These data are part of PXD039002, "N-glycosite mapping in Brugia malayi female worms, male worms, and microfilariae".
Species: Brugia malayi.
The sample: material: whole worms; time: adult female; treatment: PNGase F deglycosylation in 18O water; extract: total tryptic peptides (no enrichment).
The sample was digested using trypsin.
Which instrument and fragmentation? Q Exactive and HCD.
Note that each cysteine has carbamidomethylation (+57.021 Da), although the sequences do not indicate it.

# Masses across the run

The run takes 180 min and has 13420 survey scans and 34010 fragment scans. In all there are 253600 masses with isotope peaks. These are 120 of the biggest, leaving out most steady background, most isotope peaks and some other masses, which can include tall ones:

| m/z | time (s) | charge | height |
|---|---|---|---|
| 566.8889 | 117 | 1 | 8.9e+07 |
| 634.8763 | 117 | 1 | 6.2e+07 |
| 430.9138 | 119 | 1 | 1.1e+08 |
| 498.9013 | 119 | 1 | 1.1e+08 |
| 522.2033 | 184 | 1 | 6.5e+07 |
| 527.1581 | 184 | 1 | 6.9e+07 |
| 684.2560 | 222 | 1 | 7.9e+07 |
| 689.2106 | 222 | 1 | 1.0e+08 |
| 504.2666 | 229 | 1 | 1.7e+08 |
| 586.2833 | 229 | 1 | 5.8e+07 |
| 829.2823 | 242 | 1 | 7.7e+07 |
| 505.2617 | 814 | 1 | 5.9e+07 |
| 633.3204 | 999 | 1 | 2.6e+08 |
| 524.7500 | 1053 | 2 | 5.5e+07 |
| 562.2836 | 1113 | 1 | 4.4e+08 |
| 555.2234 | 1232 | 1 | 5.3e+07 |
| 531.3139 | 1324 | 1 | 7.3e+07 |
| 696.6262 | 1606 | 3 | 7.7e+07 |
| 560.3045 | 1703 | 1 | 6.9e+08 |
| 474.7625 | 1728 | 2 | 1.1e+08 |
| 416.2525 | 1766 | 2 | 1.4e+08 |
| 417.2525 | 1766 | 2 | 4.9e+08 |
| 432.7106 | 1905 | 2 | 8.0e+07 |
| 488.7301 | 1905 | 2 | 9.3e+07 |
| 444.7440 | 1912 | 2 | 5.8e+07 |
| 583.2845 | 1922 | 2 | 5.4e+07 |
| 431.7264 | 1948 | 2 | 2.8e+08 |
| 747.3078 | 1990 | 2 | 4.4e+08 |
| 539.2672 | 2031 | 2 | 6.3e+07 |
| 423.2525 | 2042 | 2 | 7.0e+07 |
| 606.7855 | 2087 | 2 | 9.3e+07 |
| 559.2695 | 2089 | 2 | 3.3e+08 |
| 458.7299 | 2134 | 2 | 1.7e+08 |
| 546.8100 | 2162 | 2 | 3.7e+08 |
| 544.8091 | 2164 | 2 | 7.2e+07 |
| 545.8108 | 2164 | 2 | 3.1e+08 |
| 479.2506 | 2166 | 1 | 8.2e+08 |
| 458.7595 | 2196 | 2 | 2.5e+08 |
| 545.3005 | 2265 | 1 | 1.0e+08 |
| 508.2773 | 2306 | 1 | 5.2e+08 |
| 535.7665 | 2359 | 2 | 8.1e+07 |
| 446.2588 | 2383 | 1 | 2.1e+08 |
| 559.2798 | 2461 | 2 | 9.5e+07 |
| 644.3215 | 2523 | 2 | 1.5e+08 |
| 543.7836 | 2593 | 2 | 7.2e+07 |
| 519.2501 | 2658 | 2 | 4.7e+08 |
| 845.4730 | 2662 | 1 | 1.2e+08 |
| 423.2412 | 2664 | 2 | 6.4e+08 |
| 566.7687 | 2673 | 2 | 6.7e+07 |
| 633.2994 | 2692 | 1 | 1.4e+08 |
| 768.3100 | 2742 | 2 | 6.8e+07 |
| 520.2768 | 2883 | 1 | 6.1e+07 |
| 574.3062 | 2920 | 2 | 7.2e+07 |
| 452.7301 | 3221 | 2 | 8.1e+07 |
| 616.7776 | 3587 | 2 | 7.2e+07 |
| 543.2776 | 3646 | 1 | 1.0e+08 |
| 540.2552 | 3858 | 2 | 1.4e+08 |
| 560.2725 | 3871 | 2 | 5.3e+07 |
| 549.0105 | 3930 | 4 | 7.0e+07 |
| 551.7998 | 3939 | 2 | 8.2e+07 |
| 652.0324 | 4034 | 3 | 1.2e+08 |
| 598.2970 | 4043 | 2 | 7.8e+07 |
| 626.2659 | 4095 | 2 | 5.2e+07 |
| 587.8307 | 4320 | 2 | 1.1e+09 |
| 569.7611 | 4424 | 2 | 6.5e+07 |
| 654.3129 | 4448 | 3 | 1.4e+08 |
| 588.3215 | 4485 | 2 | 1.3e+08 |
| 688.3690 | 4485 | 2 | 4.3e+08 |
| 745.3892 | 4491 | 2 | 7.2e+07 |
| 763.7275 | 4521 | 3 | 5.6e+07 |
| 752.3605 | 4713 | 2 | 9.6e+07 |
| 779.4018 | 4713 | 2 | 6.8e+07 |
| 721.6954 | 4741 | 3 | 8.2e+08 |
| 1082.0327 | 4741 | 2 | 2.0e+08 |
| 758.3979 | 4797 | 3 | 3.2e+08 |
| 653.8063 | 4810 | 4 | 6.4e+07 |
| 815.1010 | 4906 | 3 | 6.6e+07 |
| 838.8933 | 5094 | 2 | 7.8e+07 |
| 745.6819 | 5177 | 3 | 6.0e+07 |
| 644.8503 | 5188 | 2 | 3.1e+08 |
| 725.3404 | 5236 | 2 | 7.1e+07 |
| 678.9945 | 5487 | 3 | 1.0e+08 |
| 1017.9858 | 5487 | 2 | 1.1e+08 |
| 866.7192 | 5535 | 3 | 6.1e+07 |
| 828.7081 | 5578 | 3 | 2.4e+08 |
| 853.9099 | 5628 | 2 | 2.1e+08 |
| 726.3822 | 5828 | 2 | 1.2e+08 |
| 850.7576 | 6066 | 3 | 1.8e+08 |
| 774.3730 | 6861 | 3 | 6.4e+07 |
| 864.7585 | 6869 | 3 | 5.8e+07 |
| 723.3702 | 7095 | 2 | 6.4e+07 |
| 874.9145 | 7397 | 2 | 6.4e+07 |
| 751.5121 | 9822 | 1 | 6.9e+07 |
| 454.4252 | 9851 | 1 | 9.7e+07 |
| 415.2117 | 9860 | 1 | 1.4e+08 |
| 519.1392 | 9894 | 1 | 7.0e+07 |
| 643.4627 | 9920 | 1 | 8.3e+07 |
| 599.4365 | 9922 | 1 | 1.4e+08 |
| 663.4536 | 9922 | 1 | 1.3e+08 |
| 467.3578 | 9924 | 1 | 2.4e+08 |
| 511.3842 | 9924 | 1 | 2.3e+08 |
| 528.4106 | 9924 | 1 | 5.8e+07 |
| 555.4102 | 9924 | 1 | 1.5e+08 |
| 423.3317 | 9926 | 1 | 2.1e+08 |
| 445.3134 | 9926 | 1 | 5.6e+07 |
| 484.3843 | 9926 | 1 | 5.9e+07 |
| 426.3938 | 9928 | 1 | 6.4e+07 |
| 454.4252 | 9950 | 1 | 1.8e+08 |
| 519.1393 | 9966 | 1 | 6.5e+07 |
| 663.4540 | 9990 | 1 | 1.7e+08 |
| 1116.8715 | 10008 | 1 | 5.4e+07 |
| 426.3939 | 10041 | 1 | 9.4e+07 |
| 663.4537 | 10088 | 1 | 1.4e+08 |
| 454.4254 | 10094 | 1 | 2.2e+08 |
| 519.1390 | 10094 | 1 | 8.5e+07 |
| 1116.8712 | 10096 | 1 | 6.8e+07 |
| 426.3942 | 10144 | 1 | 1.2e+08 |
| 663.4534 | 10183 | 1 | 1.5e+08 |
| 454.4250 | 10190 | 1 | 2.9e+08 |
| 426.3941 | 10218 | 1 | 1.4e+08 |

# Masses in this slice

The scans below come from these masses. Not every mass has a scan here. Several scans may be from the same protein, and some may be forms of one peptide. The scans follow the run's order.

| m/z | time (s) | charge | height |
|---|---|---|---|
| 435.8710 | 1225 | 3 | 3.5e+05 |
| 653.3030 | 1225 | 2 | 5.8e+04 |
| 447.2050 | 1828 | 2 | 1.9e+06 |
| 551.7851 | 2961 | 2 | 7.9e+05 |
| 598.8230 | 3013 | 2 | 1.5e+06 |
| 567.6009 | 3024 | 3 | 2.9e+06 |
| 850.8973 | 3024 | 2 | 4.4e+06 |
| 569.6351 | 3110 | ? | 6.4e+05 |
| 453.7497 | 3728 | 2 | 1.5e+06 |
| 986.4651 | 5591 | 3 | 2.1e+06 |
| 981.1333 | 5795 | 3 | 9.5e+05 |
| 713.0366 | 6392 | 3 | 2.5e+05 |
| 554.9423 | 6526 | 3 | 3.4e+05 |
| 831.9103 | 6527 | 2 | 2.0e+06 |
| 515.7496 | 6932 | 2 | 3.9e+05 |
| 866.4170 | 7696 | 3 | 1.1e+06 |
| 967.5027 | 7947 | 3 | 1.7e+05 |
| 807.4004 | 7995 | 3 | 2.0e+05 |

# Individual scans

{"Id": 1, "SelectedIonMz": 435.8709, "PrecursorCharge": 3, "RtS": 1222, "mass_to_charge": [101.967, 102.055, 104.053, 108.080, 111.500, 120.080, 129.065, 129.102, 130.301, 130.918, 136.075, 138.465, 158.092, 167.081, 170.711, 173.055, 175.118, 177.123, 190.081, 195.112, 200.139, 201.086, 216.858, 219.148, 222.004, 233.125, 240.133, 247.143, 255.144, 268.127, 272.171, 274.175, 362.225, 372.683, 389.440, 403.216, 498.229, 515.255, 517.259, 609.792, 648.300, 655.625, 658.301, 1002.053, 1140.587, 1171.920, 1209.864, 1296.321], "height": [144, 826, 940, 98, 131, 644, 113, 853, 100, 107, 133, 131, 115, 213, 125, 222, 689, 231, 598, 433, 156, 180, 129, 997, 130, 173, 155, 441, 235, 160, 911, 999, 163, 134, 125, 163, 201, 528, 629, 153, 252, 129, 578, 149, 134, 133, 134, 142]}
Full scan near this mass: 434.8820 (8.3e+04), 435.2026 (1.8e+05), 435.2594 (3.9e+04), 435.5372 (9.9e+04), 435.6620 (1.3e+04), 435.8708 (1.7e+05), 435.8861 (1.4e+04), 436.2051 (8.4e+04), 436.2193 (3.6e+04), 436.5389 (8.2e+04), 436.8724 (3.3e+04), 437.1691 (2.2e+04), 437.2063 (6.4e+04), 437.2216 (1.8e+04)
Rank 1: AKEEAEMNEPR as its M+2 isotope 99%
Peak annotations:
  175.118 y1
  272.171 y2
  515.255 y4
  200.139 b2
  658.301 b6
  158.092 y1-NH3
  255.144 y2-NH3
  498.229 y4-NH3
  102.055 imm. E
  104.053 imm. M

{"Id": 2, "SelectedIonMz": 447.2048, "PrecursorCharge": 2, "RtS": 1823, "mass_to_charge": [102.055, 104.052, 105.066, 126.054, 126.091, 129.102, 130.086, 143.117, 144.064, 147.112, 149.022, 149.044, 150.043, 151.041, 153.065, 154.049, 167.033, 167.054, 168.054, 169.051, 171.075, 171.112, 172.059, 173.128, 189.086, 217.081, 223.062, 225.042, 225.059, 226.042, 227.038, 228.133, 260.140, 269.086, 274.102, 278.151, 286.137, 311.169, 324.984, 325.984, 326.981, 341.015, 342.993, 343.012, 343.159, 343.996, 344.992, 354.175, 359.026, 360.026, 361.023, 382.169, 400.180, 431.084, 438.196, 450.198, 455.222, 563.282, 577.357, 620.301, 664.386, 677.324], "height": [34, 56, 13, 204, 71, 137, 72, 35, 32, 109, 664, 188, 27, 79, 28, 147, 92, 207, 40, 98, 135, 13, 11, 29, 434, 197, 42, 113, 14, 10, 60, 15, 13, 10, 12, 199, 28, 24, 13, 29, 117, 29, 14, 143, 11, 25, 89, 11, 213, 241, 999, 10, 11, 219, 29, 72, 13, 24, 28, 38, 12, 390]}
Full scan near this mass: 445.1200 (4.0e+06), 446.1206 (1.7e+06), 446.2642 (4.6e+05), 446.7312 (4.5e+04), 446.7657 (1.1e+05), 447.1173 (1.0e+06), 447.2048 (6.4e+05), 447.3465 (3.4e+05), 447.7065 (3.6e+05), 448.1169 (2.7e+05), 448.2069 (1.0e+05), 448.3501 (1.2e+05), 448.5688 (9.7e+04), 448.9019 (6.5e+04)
Rank 1: SEGGLGDMK 99%
Peak annotations:
  147.112 y1
  278.151 y2
  450.198 y4
  563.282 y5
  620.301 y6
  677.324 y7
  217.081 b2
  274.102 b3
  129.102 y1-H2O
  130.086 y1-NH3
  260.140 y2-H2O
  189.086 a2
  438.196 parent-H2O++
  228.133 int. GGL
  286.137 int. LGD
  343.159 int. GLGD
  102.055 imm. E
  104.052 imm. M

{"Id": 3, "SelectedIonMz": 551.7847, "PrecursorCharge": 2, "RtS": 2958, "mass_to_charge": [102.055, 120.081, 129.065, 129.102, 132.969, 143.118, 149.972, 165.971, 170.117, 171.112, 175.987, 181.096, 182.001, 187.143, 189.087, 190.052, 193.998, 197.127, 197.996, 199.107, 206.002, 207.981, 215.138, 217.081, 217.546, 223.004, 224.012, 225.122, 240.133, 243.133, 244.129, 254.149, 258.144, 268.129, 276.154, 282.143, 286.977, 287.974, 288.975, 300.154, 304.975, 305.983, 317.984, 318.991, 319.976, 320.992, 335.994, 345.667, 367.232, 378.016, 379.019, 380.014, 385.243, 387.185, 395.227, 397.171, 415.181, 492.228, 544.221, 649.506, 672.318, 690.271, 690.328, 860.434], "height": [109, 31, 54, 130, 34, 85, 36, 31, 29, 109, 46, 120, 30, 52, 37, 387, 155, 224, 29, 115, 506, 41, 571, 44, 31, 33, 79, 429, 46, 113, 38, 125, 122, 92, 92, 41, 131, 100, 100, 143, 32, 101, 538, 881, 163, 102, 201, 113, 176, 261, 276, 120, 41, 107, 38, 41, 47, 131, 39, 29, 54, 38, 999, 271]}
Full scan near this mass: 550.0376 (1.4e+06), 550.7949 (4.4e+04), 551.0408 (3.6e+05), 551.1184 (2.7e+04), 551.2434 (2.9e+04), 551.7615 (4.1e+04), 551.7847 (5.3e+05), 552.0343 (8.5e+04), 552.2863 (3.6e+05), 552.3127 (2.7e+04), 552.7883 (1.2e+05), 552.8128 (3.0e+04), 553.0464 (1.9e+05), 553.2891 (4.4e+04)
Rank 1: ELGLPTSEEK 99%
Peak annotations:
  276.154 y2
  492.228 y4
  690.328 y6
  345.667 y6++
  860.434 y8
  243.133 b2
  300.154 b3
  129.102 y1-H2O
  258.144 y2-H2O
  387.185 y3-H2O
  672.318 y6-H2O
  225.122 b2-H2O
  282.143 b3-H2O
  395.227 b4-H2O
  102.055 a1
  215.138 a2
  415.181 int. PTSE
  544.221 int. PTSEE

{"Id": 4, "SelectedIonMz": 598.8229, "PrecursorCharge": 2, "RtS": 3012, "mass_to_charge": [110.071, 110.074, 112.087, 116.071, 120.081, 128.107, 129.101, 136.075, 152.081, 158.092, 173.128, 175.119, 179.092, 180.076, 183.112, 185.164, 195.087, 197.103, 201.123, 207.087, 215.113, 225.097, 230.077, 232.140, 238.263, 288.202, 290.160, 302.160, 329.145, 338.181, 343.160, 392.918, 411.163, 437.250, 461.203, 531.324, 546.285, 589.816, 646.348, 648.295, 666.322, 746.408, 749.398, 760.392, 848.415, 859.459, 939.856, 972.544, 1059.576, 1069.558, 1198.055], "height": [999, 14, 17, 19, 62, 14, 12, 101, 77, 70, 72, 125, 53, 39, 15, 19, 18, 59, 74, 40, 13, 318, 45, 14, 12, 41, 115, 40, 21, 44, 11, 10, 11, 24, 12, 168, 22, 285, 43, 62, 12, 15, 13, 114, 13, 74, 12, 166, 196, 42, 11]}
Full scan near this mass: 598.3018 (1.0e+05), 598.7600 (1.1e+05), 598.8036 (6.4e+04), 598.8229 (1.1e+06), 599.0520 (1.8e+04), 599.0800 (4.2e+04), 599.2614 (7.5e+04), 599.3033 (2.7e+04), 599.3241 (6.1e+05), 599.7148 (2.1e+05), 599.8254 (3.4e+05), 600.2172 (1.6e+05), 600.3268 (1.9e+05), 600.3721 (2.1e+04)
Rank 1: HSLVNDLSVGR 99%
Peak annotations:
  175.119 y1
  232.140 y2
  531.324 y5
  646.348 y6
  760.392 y7
  859.459 y8
  972.544 y9
  1059.576 y10
  225.097 b2
  338.181 b3
  437.250 b4
  666.322 b6
  158.092 y1-NH3
  215.113 y2-NH3
  207.087 b2-H2O
  197.103 a2
  589.816 parent-H2O++
  173.128 int. SL-CO
  183.112 int. SL-H2O
  201.123 int. SL
  230.077 int. ND
  329.145 int. VND
  343.160 int. NDL
  110.071 imm. H
  112.087 imm. R-NH3

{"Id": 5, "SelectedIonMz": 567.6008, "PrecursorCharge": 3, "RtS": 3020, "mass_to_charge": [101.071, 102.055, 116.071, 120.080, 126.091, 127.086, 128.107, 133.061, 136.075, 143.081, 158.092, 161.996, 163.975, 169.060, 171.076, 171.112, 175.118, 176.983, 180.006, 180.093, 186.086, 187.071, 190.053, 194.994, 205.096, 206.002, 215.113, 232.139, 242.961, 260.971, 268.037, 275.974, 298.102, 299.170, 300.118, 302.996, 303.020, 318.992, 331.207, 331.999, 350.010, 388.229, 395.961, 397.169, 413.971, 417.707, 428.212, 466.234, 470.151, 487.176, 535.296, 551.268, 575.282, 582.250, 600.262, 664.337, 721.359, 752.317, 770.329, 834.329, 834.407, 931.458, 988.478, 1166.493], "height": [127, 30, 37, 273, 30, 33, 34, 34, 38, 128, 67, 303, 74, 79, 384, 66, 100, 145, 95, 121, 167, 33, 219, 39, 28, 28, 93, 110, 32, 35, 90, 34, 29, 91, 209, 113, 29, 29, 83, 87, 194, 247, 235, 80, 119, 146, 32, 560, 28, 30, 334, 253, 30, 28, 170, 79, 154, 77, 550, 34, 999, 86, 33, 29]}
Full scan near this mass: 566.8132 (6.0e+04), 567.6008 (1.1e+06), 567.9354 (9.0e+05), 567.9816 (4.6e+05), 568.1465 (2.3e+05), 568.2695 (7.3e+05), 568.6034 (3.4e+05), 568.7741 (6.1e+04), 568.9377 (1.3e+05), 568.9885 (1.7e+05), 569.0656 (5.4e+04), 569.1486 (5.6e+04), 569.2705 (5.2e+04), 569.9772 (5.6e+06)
Rank 1: IGQEGDP(ox)GPP(ox)GEFGVGR 90%
Peak annotations:
  175.118 y1
  232.139 y2
  331.207 y3
  388.229 y4
  535.296 y5
  664.337 y6
  721.359 y7
  834.407 y8
  417.707 y8++
  931.458 y9
  466.234 y9++
  988.478 y10
  551.268 y11++
  171.112 b2
  299.170 b3
  428.212 b4
  600.262 b6
  770.329 b8
  1166.493 b12
  158.092 y1-NH3
  215.113 y2-NH3
  582.250 b6-H2O
  752.317 b8-H2O
  143.081 int. P(ox)G-CO
  169.060 int. EG-H2O
  171.076 int. P(ox)G
  186.086 int. GQ
  187.071 int. EG
  205.096 int. FG
  300.118 int. P(ox)GE
  397.169 int. PP(ox)GE
  101.071 imm. Q
  102.055 imm. E
  120.080 imm. F

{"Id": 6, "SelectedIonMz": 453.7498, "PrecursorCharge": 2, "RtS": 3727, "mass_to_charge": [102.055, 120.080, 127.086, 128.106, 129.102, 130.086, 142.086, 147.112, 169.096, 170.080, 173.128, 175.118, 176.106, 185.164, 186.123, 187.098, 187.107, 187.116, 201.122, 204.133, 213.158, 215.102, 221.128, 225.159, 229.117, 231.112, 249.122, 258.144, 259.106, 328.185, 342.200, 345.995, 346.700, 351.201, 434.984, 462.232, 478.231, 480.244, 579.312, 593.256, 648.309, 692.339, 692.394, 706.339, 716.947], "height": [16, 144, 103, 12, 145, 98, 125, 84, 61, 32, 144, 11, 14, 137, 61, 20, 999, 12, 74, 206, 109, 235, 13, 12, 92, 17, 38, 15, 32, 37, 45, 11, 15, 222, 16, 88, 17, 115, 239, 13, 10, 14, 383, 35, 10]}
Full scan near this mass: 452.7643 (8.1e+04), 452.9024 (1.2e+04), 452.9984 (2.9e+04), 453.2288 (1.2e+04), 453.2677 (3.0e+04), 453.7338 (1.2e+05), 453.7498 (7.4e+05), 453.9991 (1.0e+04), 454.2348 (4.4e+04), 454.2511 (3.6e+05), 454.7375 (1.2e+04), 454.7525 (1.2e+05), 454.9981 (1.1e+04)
Rank 1: DVIVEFGK 99%
Peak annotations:
  147.112 y1
  204.133 y2
  351.201 y3
  480.244 y4
  579.312 y5
  692.394 y6
  346.700 y6++
  215.102 b2
  328.185 b3
  129.102 y1-H2O
  130.086 y1-NH3
  186.123 y2-H2O
  462.232 y4-H2O
  187.107 a2
  185.164 int. VI-CO
  201.122 int. VE-CO
  213.158 int. VI
  229.117 int. VE
  342.200 int. IVE
  102.055 imm. E
  120.080 imm. F

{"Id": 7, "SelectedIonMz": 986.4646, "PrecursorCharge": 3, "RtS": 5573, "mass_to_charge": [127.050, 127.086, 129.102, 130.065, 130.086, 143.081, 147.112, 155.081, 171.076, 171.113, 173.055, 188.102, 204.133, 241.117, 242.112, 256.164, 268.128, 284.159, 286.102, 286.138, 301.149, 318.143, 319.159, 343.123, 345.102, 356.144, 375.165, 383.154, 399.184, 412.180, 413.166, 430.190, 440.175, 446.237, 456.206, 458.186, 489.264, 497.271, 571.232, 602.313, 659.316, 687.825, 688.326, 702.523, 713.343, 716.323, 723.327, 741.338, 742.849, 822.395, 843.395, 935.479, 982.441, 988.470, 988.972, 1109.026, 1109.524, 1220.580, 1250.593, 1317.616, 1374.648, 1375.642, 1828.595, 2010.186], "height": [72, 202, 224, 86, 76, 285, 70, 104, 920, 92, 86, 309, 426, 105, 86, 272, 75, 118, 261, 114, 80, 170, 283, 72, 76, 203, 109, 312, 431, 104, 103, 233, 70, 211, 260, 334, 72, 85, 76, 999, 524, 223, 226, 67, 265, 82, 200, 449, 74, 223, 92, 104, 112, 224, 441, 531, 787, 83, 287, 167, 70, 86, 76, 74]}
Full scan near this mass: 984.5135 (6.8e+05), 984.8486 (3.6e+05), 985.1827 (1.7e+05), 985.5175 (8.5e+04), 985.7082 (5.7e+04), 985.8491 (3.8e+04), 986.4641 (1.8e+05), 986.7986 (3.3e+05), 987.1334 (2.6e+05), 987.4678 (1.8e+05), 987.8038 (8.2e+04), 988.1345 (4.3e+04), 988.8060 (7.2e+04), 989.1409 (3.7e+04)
Rank 1: GDDGLP(ox)GLP(ox)GAP(ox)GFGVQGPP(ox)GDIGYP(ox)GIDGK 75%
Peak annotations:
  147.112 y1
  204.133 y2
  319.159 y3
  489.264 y5
  602.313 y6
  822.395 y8
  935.479 y9
  1220.580 y12
  1317.616 y13
  659.316 y13++
  1374.648 y14
  687.825 y14++
  988.470 y20++
  1109.026 y23++
  1250.593 y26++
  173.055 b2
  345.102 b4
  458.186 b5
  571.232 b6
  741.338 b8
  982.441 b11
  129.102 y1-H2O
  130.086 y1-NH3
  301.149 y3-H2O
  742.849 y15-H2O++
  440.175 b5-H2O
  723.327 b8-H2O
  430.190 a5
  713.343 a8
  127.086 int. GP-CO
  143.081 int. P(ox)G-CO
  155.081 int. GP
  171.076 int. P(ox)G
  171.113 int. GL
  242.112 int. P(ox)GA
  268.128 int. GPP(ox)
  284.159 int. GLP(ox)
  286.102 int. P(ox)GD
  286.138 int. DGL
  318.143 int. P(ox)GF
  375.165 int. P(ox)GFG
  383.154 int. PP(ox)GD
  399.184 int. DGLP(ox)
  412.180 int. P(ox)GAP(ox)G
  456.206 int. P(ox)GDIG
  688.326 y14++ 13C
  988.972 y20++ 13C
  1109.524 y23++ 13C
  1375.642 y14 13C

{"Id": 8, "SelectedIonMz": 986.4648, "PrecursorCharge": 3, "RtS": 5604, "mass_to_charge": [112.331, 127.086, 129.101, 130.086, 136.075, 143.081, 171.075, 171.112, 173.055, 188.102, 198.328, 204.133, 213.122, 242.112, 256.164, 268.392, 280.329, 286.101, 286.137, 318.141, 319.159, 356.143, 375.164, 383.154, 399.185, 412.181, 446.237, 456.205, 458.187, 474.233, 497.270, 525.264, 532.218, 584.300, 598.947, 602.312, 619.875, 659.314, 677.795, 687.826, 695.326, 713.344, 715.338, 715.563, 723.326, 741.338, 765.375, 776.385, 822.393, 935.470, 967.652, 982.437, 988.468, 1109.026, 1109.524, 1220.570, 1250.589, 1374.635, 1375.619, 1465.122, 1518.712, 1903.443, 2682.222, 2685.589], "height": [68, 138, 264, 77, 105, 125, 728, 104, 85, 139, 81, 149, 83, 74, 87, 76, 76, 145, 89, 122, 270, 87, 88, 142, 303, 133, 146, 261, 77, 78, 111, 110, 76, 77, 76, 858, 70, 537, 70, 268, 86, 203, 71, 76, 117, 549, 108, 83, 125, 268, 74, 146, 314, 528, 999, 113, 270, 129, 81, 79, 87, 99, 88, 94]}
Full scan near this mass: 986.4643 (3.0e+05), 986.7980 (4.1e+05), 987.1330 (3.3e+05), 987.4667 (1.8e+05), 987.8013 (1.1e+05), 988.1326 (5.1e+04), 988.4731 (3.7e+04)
Rank 1: GDDGLP(ox)GLP(ox)GAP(ox)GFGVQGPP(ox)GDIGYP(ox)GIDGK 40%
Peak annotations:
  204.133 y2
  319.159 y3
  602.312 y6
  765.375 y7
  822.393 y8
  935.470 y9
  1220.570 y12
  659.314 y13++
  1374.635 y14
  687.826 y14++
  988.468 y20++
  1109.026 y23++
  1250.589 y26++
  173.055 b2
  458.187 b5
  741.338 b8
  982.437 b11
  129.101 y1-H2O
  130.086 y1-NH3
  584.300 y6-H2O
  723.326 b8-H2O
  713.344 a8
  143.081 int. P(ox)G-CO
  171.075 int. P(ox)G
  171.112 int. GL
  242.112 int. P(ox)GA
  286.101 int. P(ox)GD
  286.137 int. DGL
  318.141 int. P(ox)GF
  375.164 int. P(ox)GFG
  383.154 int. PP(ox)GD
  399.185 int. DGLP(ox)
  412.181 int. P(ox)GAP(ox)G
  456.205 int. P(ox)GDIG
  474.233 int. P(ox)GFGV
  525.264 int. P(ox)GLP(ox)GA
  136.075 imm. Y
  1109.524 y23++ 13C

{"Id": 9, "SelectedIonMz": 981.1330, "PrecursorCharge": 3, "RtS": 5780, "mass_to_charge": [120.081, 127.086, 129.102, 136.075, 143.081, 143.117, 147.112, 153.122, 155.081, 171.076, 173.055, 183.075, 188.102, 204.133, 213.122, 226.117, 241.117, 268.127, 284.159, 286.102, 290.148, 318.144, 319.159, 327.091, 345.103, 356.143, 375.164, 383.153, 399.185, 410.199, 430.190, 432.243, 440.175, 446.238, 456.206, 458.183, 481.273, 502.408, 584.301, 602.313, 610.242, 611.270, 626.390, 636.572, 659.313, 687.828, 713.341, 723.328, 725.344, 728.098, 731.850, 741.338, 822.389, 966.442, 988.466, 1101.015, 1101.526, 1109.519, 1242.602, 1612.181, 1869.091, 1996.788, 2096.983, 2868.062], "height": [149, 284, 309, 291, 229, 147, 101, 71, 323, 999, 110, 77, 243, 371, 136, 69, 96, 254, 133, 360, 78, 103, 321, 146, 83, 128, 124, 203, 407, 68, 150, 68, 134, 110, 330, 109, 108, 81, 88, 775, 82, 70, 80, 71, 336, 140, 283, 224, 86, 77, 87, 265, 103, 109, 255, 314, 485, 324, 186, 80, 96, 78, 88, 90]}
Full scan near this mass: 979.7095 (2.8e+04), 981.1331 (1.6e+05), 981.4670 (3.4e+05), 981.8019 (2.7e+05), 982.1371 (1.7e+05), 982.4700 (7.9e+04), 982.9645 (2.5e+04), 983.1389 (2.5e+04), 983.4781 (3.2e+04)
Rank 1: GDDGLP(ox)GLPGAP(ox)GFGVQGPP(ox)GDIGYP(ox)GIDGK 35%
Peak annotations:
  147.112 y1
  204.133 y2
  319.159 y3
  432.243 y4
  602.313 y6
  822.389 y8
  659.313 y13++
  687.828 y14++
  988.466 y20++
  1101.015 y23++
  1242.602 y26++
  173.055 b2
  345.103 b4
  458.183 b5
  741.338 b8
  966.442 b11
  129.102 y1-H2O
  584.301 y6-H2O
  327.091 b4-H2O
  440.175 b5-H2O
  610.242 b7-H2O
  723.328 b8-H2O
  430.190 a5
  713.341 a8
  226.117 int. PGA
  268.127 int. GPP(ox)
  284.159 int. GLP(ox)
  286.102 int. P(ox)GD
  318.144 int. P(ox)GF
  375.164 int. P(ox)GFG
  383.153 int. PP(ox)GD
  399.185 int. DGLP(ox)
  456.206 int. P(ox)GDIG
  120.081 imm. F
  136.075 imm. Y
  1101.526 y23++ 13C

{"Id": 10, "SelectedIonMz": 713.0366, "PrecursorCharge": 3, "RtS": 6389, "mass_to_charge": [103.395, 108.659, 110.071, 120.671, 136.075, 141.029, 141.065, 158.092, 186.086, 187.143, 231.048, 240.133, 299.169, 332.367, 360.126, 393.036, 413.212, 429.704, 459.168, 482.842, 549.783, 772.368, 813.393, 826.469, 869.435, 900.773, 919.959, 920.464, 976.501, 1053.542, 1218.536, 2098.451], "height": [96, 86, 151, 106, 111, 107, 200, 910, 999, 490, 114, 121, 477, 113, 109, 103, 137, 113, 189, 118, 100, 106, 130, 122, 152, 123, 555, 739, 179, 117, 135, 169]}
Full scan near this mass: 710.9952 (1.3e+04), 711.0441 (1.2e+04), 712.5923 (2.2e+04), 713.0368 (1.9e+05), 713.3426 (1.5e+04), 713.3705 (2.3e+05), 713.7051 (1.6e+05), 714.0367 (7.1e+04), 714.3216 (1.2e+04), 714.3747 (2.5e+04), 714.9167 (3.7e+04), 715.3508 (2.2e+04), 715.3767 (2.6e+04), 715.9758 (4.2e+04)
Rank 1: NAITIDDLDILWNVQHEK 90%
Peak annotations:
  413.212 y3
  1053.542 y8
  869.435 y14++
  919.959 y15++
  976.501 y16++
  186.086 b2
  299.169 b3
  158.092 a2
  459.168 int. DDLD
  110.071 imm. H
  920.464 y15++ 13C

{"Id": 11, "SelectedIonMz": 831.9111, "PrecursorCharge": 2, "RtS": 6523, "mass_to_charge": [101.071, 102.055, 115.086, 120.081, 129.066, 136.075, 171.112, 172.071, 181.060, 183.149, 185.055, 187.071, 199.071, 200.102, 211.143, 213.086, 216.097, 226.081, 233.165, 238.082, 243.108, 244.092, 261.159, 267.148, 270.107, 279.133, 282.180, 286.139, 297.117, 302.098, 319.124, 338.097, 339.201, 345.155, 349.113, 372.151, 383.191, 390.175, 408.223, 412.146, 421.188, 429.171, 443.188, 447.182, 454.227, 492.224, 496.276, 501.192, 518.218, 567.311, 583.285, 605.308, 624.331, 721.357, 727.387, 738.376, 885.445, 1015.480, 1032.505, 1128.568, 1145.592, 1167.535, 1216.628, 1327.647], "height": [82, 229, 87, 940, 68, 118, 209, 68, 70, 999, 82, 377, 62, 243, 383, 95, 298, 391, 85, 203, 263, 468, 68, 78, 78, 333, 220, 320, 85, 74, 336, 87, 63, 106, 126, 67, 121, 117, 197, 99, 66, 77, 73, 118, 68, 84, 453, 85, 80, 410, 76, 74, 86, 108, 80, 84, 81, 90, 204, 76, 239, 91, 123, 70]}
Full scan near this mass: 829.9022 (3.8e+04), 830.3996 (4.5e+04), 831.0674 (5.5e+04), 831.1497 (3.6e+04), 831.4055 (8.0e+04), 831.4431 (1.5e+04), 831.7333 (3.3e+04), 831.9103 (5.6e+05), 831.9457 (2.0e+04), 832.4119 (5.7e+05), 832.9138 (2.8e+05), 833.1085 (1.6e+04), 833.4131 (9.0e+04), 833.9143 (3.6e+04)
Rank 1: LGDPIAGNFFLAQNEG 99%
Peak annotations:
  319.124 y3
  447.182 y4
  518.218 y5
  1167.535 y11
  171.112 b2
  286.139 b3
  383.191 b4
  496.276 b5
  567.311 b6
  624.331 b7
  738.376 b8
  885.445 b9
  1032.505 b10
  1145.592 b11
  1216.628 b12
  187.071 y2-H2O
  302.098 y3-NH3
  429.171 y4-H2O
  501.192 y5-NH3
  721.357 b8-NH3
  1015.480 b10-NH3
  1128.568 b11-NH3
  1327.647 b13-NH3
  129.066 int. AG
  172.071 int. GN
  183.149 int. PI-CO
  200.102 int. AQ
  211.143 int. PI
  213.086 int. DP
  216.097 int. NE-CO
  226.081 int. NE-H2O
  233.165 int. FL-CO
  243.108 int. QN
  244.092 int. NE
  261.159 int. FL
  270.107 int. GDP
  282.180 int. PIA
  339.201 int. PIAG
  372.151 int. QNE
  390.175 int. AGNF
  408.223 int. FFL
  443.188 int. AQNE
  101.071 imm. Q
  102.055 imm. E
  120.081 imm. F

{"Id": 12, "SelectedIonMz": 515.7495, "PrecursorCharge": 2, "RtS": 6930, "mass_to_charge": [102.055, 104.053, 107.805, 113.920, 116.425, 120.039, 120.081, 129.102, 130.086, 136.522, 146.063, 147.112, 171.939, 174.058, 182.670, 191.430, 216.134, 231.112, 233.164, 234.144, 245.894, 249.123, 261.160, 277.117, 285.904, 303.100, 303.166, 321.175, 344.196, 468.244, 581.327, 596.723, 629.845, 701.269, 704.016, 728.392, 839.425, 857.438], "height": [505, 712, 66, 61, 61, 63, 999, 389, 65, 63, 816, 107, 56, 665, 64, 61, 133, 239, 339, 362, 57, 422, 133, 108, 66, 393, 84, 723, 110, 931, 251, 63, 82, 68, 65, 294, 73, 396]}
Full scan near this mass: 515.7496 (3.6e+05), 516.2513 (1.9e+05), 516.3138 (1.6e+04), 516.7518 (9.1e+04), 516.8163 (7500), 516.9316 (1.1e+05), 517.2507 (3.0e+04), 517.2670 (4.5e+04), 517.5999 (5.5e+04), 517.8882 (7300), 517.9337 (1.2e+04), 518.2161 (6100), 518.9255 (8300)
Rank 1: (ac)-MEFIFSSK 99%
Peak annotations:
  147.112 y1
  234.144 y2
  321.175 y3
  468.244 y4
  581.327 y5
  728.392 y6
  857.438 y7
  174.058 b1
  303.100 b2
  129.102 y1-H2O
  130.086 y1-NH3
  216.134 y2-H2O
  303.166 y3-H2O
  839.425 y7-H2O
  146.063 a1
  233.164 int. FI-CO
  249.123 int. EF-CO
  261.160 int. FI
  277.117 int. EF
  102.055 imm. E
  104.053 imm. M
  120.081 imm. F

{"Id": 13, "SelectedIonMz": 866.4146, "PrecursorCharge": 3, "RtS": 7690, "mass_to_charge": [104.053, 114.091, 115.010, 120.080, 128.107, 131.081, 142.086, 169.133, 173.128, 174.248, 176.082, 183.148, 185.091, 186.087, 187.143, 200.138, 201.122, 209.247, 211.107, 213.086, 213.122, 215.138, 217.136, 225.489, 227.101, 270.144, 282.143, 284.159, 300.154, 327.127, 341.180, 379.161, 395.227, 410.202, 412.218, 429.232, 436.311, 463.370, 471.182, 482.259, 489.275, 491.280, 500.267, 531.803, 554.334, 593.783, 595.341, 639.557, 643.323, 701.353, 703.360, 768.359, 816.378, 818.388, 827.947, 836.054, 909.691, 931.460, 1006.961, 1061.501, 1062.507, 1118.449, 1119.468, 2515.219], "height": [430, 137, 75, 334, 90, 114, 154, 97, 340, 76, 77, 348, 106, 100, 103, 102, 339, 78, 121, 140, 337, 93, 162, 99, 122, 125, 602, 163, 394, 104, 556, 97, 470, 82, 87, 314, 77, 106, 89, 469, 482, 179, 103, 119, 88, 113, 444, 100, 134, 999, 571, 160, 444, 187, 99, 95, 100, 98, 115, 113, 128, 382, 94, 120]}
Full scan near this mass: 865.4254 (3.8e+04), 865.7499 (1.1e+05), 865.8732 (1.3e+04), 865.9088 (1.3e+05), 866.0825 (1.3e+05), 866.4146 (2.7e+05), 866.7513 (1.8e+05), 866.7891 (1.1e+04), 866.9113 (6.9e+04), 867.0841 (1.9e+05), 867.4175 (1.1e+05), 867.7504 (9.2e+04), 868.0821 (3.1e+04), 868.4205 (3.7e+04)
Rank 1: VTLDVDPESTFSMIMIDPDNLSR as its M+2 isotope 90%
Peak annotations:
  489.275 y4
  701.353 y6
  816.378 y7
  201.122 b2
  429.232 b4
  643.323 b6
  173.128 a2
  327.127 int. PDN
  104.053 imm. M
  120.080 imm. F

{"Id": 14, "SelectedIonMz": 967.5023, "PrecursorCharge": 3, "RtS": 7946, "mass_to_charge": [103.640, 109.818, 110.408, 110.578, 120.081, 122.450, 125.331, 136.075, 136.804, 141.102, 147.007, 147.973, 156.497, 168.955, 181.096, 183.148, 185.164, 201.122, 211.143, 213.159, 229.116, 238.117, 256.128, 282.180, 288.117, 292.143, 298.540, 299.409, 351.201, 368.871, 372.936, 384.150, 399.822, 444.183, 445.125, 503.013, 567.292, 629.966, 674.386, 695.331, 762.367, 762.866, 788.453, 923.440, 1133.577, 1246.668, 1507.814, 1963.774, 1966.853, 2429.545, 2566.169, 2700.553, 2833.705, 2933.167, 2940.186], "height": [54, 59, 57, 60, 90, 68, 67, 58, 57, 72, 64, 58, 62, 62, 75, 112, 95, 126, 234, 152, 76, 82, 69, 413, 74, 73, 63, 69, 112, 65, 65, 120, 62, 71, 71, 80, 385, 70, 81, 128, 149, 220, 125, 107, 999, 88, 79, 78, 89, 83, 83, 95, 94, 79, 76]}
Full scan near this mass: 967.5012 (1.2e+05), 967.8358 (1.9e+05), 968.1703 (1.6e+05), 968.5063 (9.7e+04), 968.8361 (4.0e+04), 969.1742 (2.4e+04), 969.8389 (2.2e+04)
Rank 1: LVSIVEFDPDGNPTGIIPLIDGGTEGFK 90%
Peak annotations:
  351.201 y3
  695.331 y7
  923.440 y9
  1133.577 y11
  567.292 y11++
  1246.668 y12
  213.159 b2
  788.453 b7
  282.180 b3-H2O
  185.164 a2
  183.148 int. IP-CO
  201.122 int. SI
  211.143 int. IP
  229.116 int. VE
  238.117 int. PTG-H2O
  256.128 int. PTG
  288.117 int. GTE
  384.150 int. PDGN
  120.081 imm. F

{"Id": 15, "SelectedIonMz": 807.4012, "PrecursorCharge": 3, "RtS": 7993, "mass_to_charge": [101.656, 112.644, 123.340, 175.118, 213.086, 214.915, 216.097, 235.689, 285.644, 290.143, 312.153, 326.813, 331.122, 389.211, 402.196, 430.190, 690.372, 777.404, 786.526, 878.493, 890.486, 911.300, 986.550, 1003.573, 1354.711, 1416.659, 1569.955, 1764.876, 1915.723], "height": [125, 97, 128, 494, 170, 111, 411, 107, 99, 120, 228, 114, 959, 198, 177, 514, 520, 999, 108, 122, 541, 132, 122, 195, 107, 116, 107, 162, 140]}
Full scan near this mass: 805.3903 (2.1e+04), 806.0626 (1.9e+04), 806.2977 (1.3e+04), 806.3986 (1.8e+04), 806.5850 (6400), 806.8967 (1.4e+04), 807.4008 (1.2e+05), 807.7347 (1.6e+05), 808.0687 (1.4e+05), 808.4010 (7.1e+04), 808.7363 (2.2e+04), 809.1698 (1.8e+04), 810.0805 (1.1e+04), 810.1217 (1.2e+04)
Rank 1: TNDVPDVSTMEDIILSSTLVDR 90%
Peak annotations:
  175.118 y1
  290.143 y2
  389.211 y3
  690.372 y6
  777.404 y7
  890.486 y8
  1003.573 y9
  216.097 b2
  331.122 b3
  430.190 b4
  986.550 y9-NH3
  402.196 a4
  213.086 int. PD
  312.153 int. DVP

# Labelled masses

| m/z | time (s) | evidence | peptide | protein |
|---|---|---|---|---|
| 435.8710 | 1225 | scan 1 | AKEEAEMNEPR as its M+2 isotope | Nuclear migration protein nudC (A0A1I9G7M2) |
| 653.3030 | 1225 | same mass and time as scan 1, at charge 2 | AKEEAEMNEPR as its M+2 isotope | Nuclear migration protein nudC (A0A1I9G7M2) |
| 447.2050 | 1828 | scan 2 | SEGGLGDMK | a variant or close relative of TSA1 |
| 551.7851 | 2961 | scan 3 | ELGLPTSEEK | Nuclear migration protein nudC (A0A1I9G7M2) |
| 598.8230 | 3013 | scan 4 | HSLVNDLSVGR | TSA1 |
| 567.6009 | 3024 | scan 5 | IGQEGDP(ox)GPP(ox)GEFGVGR | Bma-emb-9 |
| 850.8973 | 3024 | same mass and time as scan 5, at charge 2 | IGQEGDP(ox)GPP(ox)GEFGVGR | Bma-emb-9 |
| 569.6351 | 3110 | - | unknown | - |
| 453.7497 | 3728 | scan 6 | DVIVEFGK | Nuclear migration protein nudC (A0A1I9G7M2) |
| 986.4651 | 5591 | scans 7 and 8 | GDDGLP(ox)GLP(ox)GAP(ox)GFGVQGPP(ox)GDIGYP(ox)GIDGK (uncertain) | Bma-emb-9, if the peptide is right |
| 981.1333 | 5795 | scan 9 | GDDGLP(ox)GLPGAP(ox)GFGVQGPP(ox)GDIGYP(ox)GIDGK (only a guess) | Bma-emb-9, if the peptide is right |
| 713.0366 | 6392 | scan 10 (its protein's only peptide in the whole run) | NAITIDDLDILWNVQHEK | Bm2 (rests on one peptide) |
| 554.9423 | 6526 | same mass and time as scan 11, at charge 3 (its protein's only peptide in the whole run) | LGDPIAGNFFLAQNEG | Bm7021 (A0A0K0JQL3) (rests on one peptide) |
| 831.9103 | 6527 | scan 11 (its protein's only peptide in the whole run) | LGDPIAGNFFLAQNEG | Bm7021 (A0A0K0JQL3) (rests on one peptide) |
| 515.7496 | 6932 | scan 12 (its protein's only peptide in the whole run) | (ac)-MEFIFSSK | bma-elo-5 (rests on one peptide) |
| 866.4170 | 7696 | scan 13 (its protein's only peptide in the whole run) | VTLDVDPESTFSMIMIDPDNLSR as its M+2 isotope | Bm7021 (A0A0K0JQL3) (rests on one peptide) |
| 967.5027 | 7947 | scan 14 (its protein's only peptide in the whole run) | LVSIVEFDPDGNPTGIIPLIDGGTEGFK | Bma-rfl-1 (rests on one peptide) |
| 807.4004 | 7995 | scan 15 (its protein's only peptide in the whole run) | TNDVPDVSTMEDIILSSTLVDR | Mannosyl-oligosaccharide glucosidase (A0A5S6PKB8) (rests on one peptide) |

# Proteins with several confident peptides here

- Scans 1, 3 and 6: 3 peptides of Nuclear migration protein nudC (Bm4279, A0A1I9G7M2). These scans cover residues 115-125, 214-221 and 315-324 of its 348 residues.
- Scans 2 and 4: 2 peptides of Peroxiredoxin 1 (TSA1, P48822) or of its close relatives.
- Scans 11 and 13: 2 peptides of Bm7021 (Bm7021, A0A0K0JQL3). These scans cover residues 52-74 and 156-171 of its 171 residues.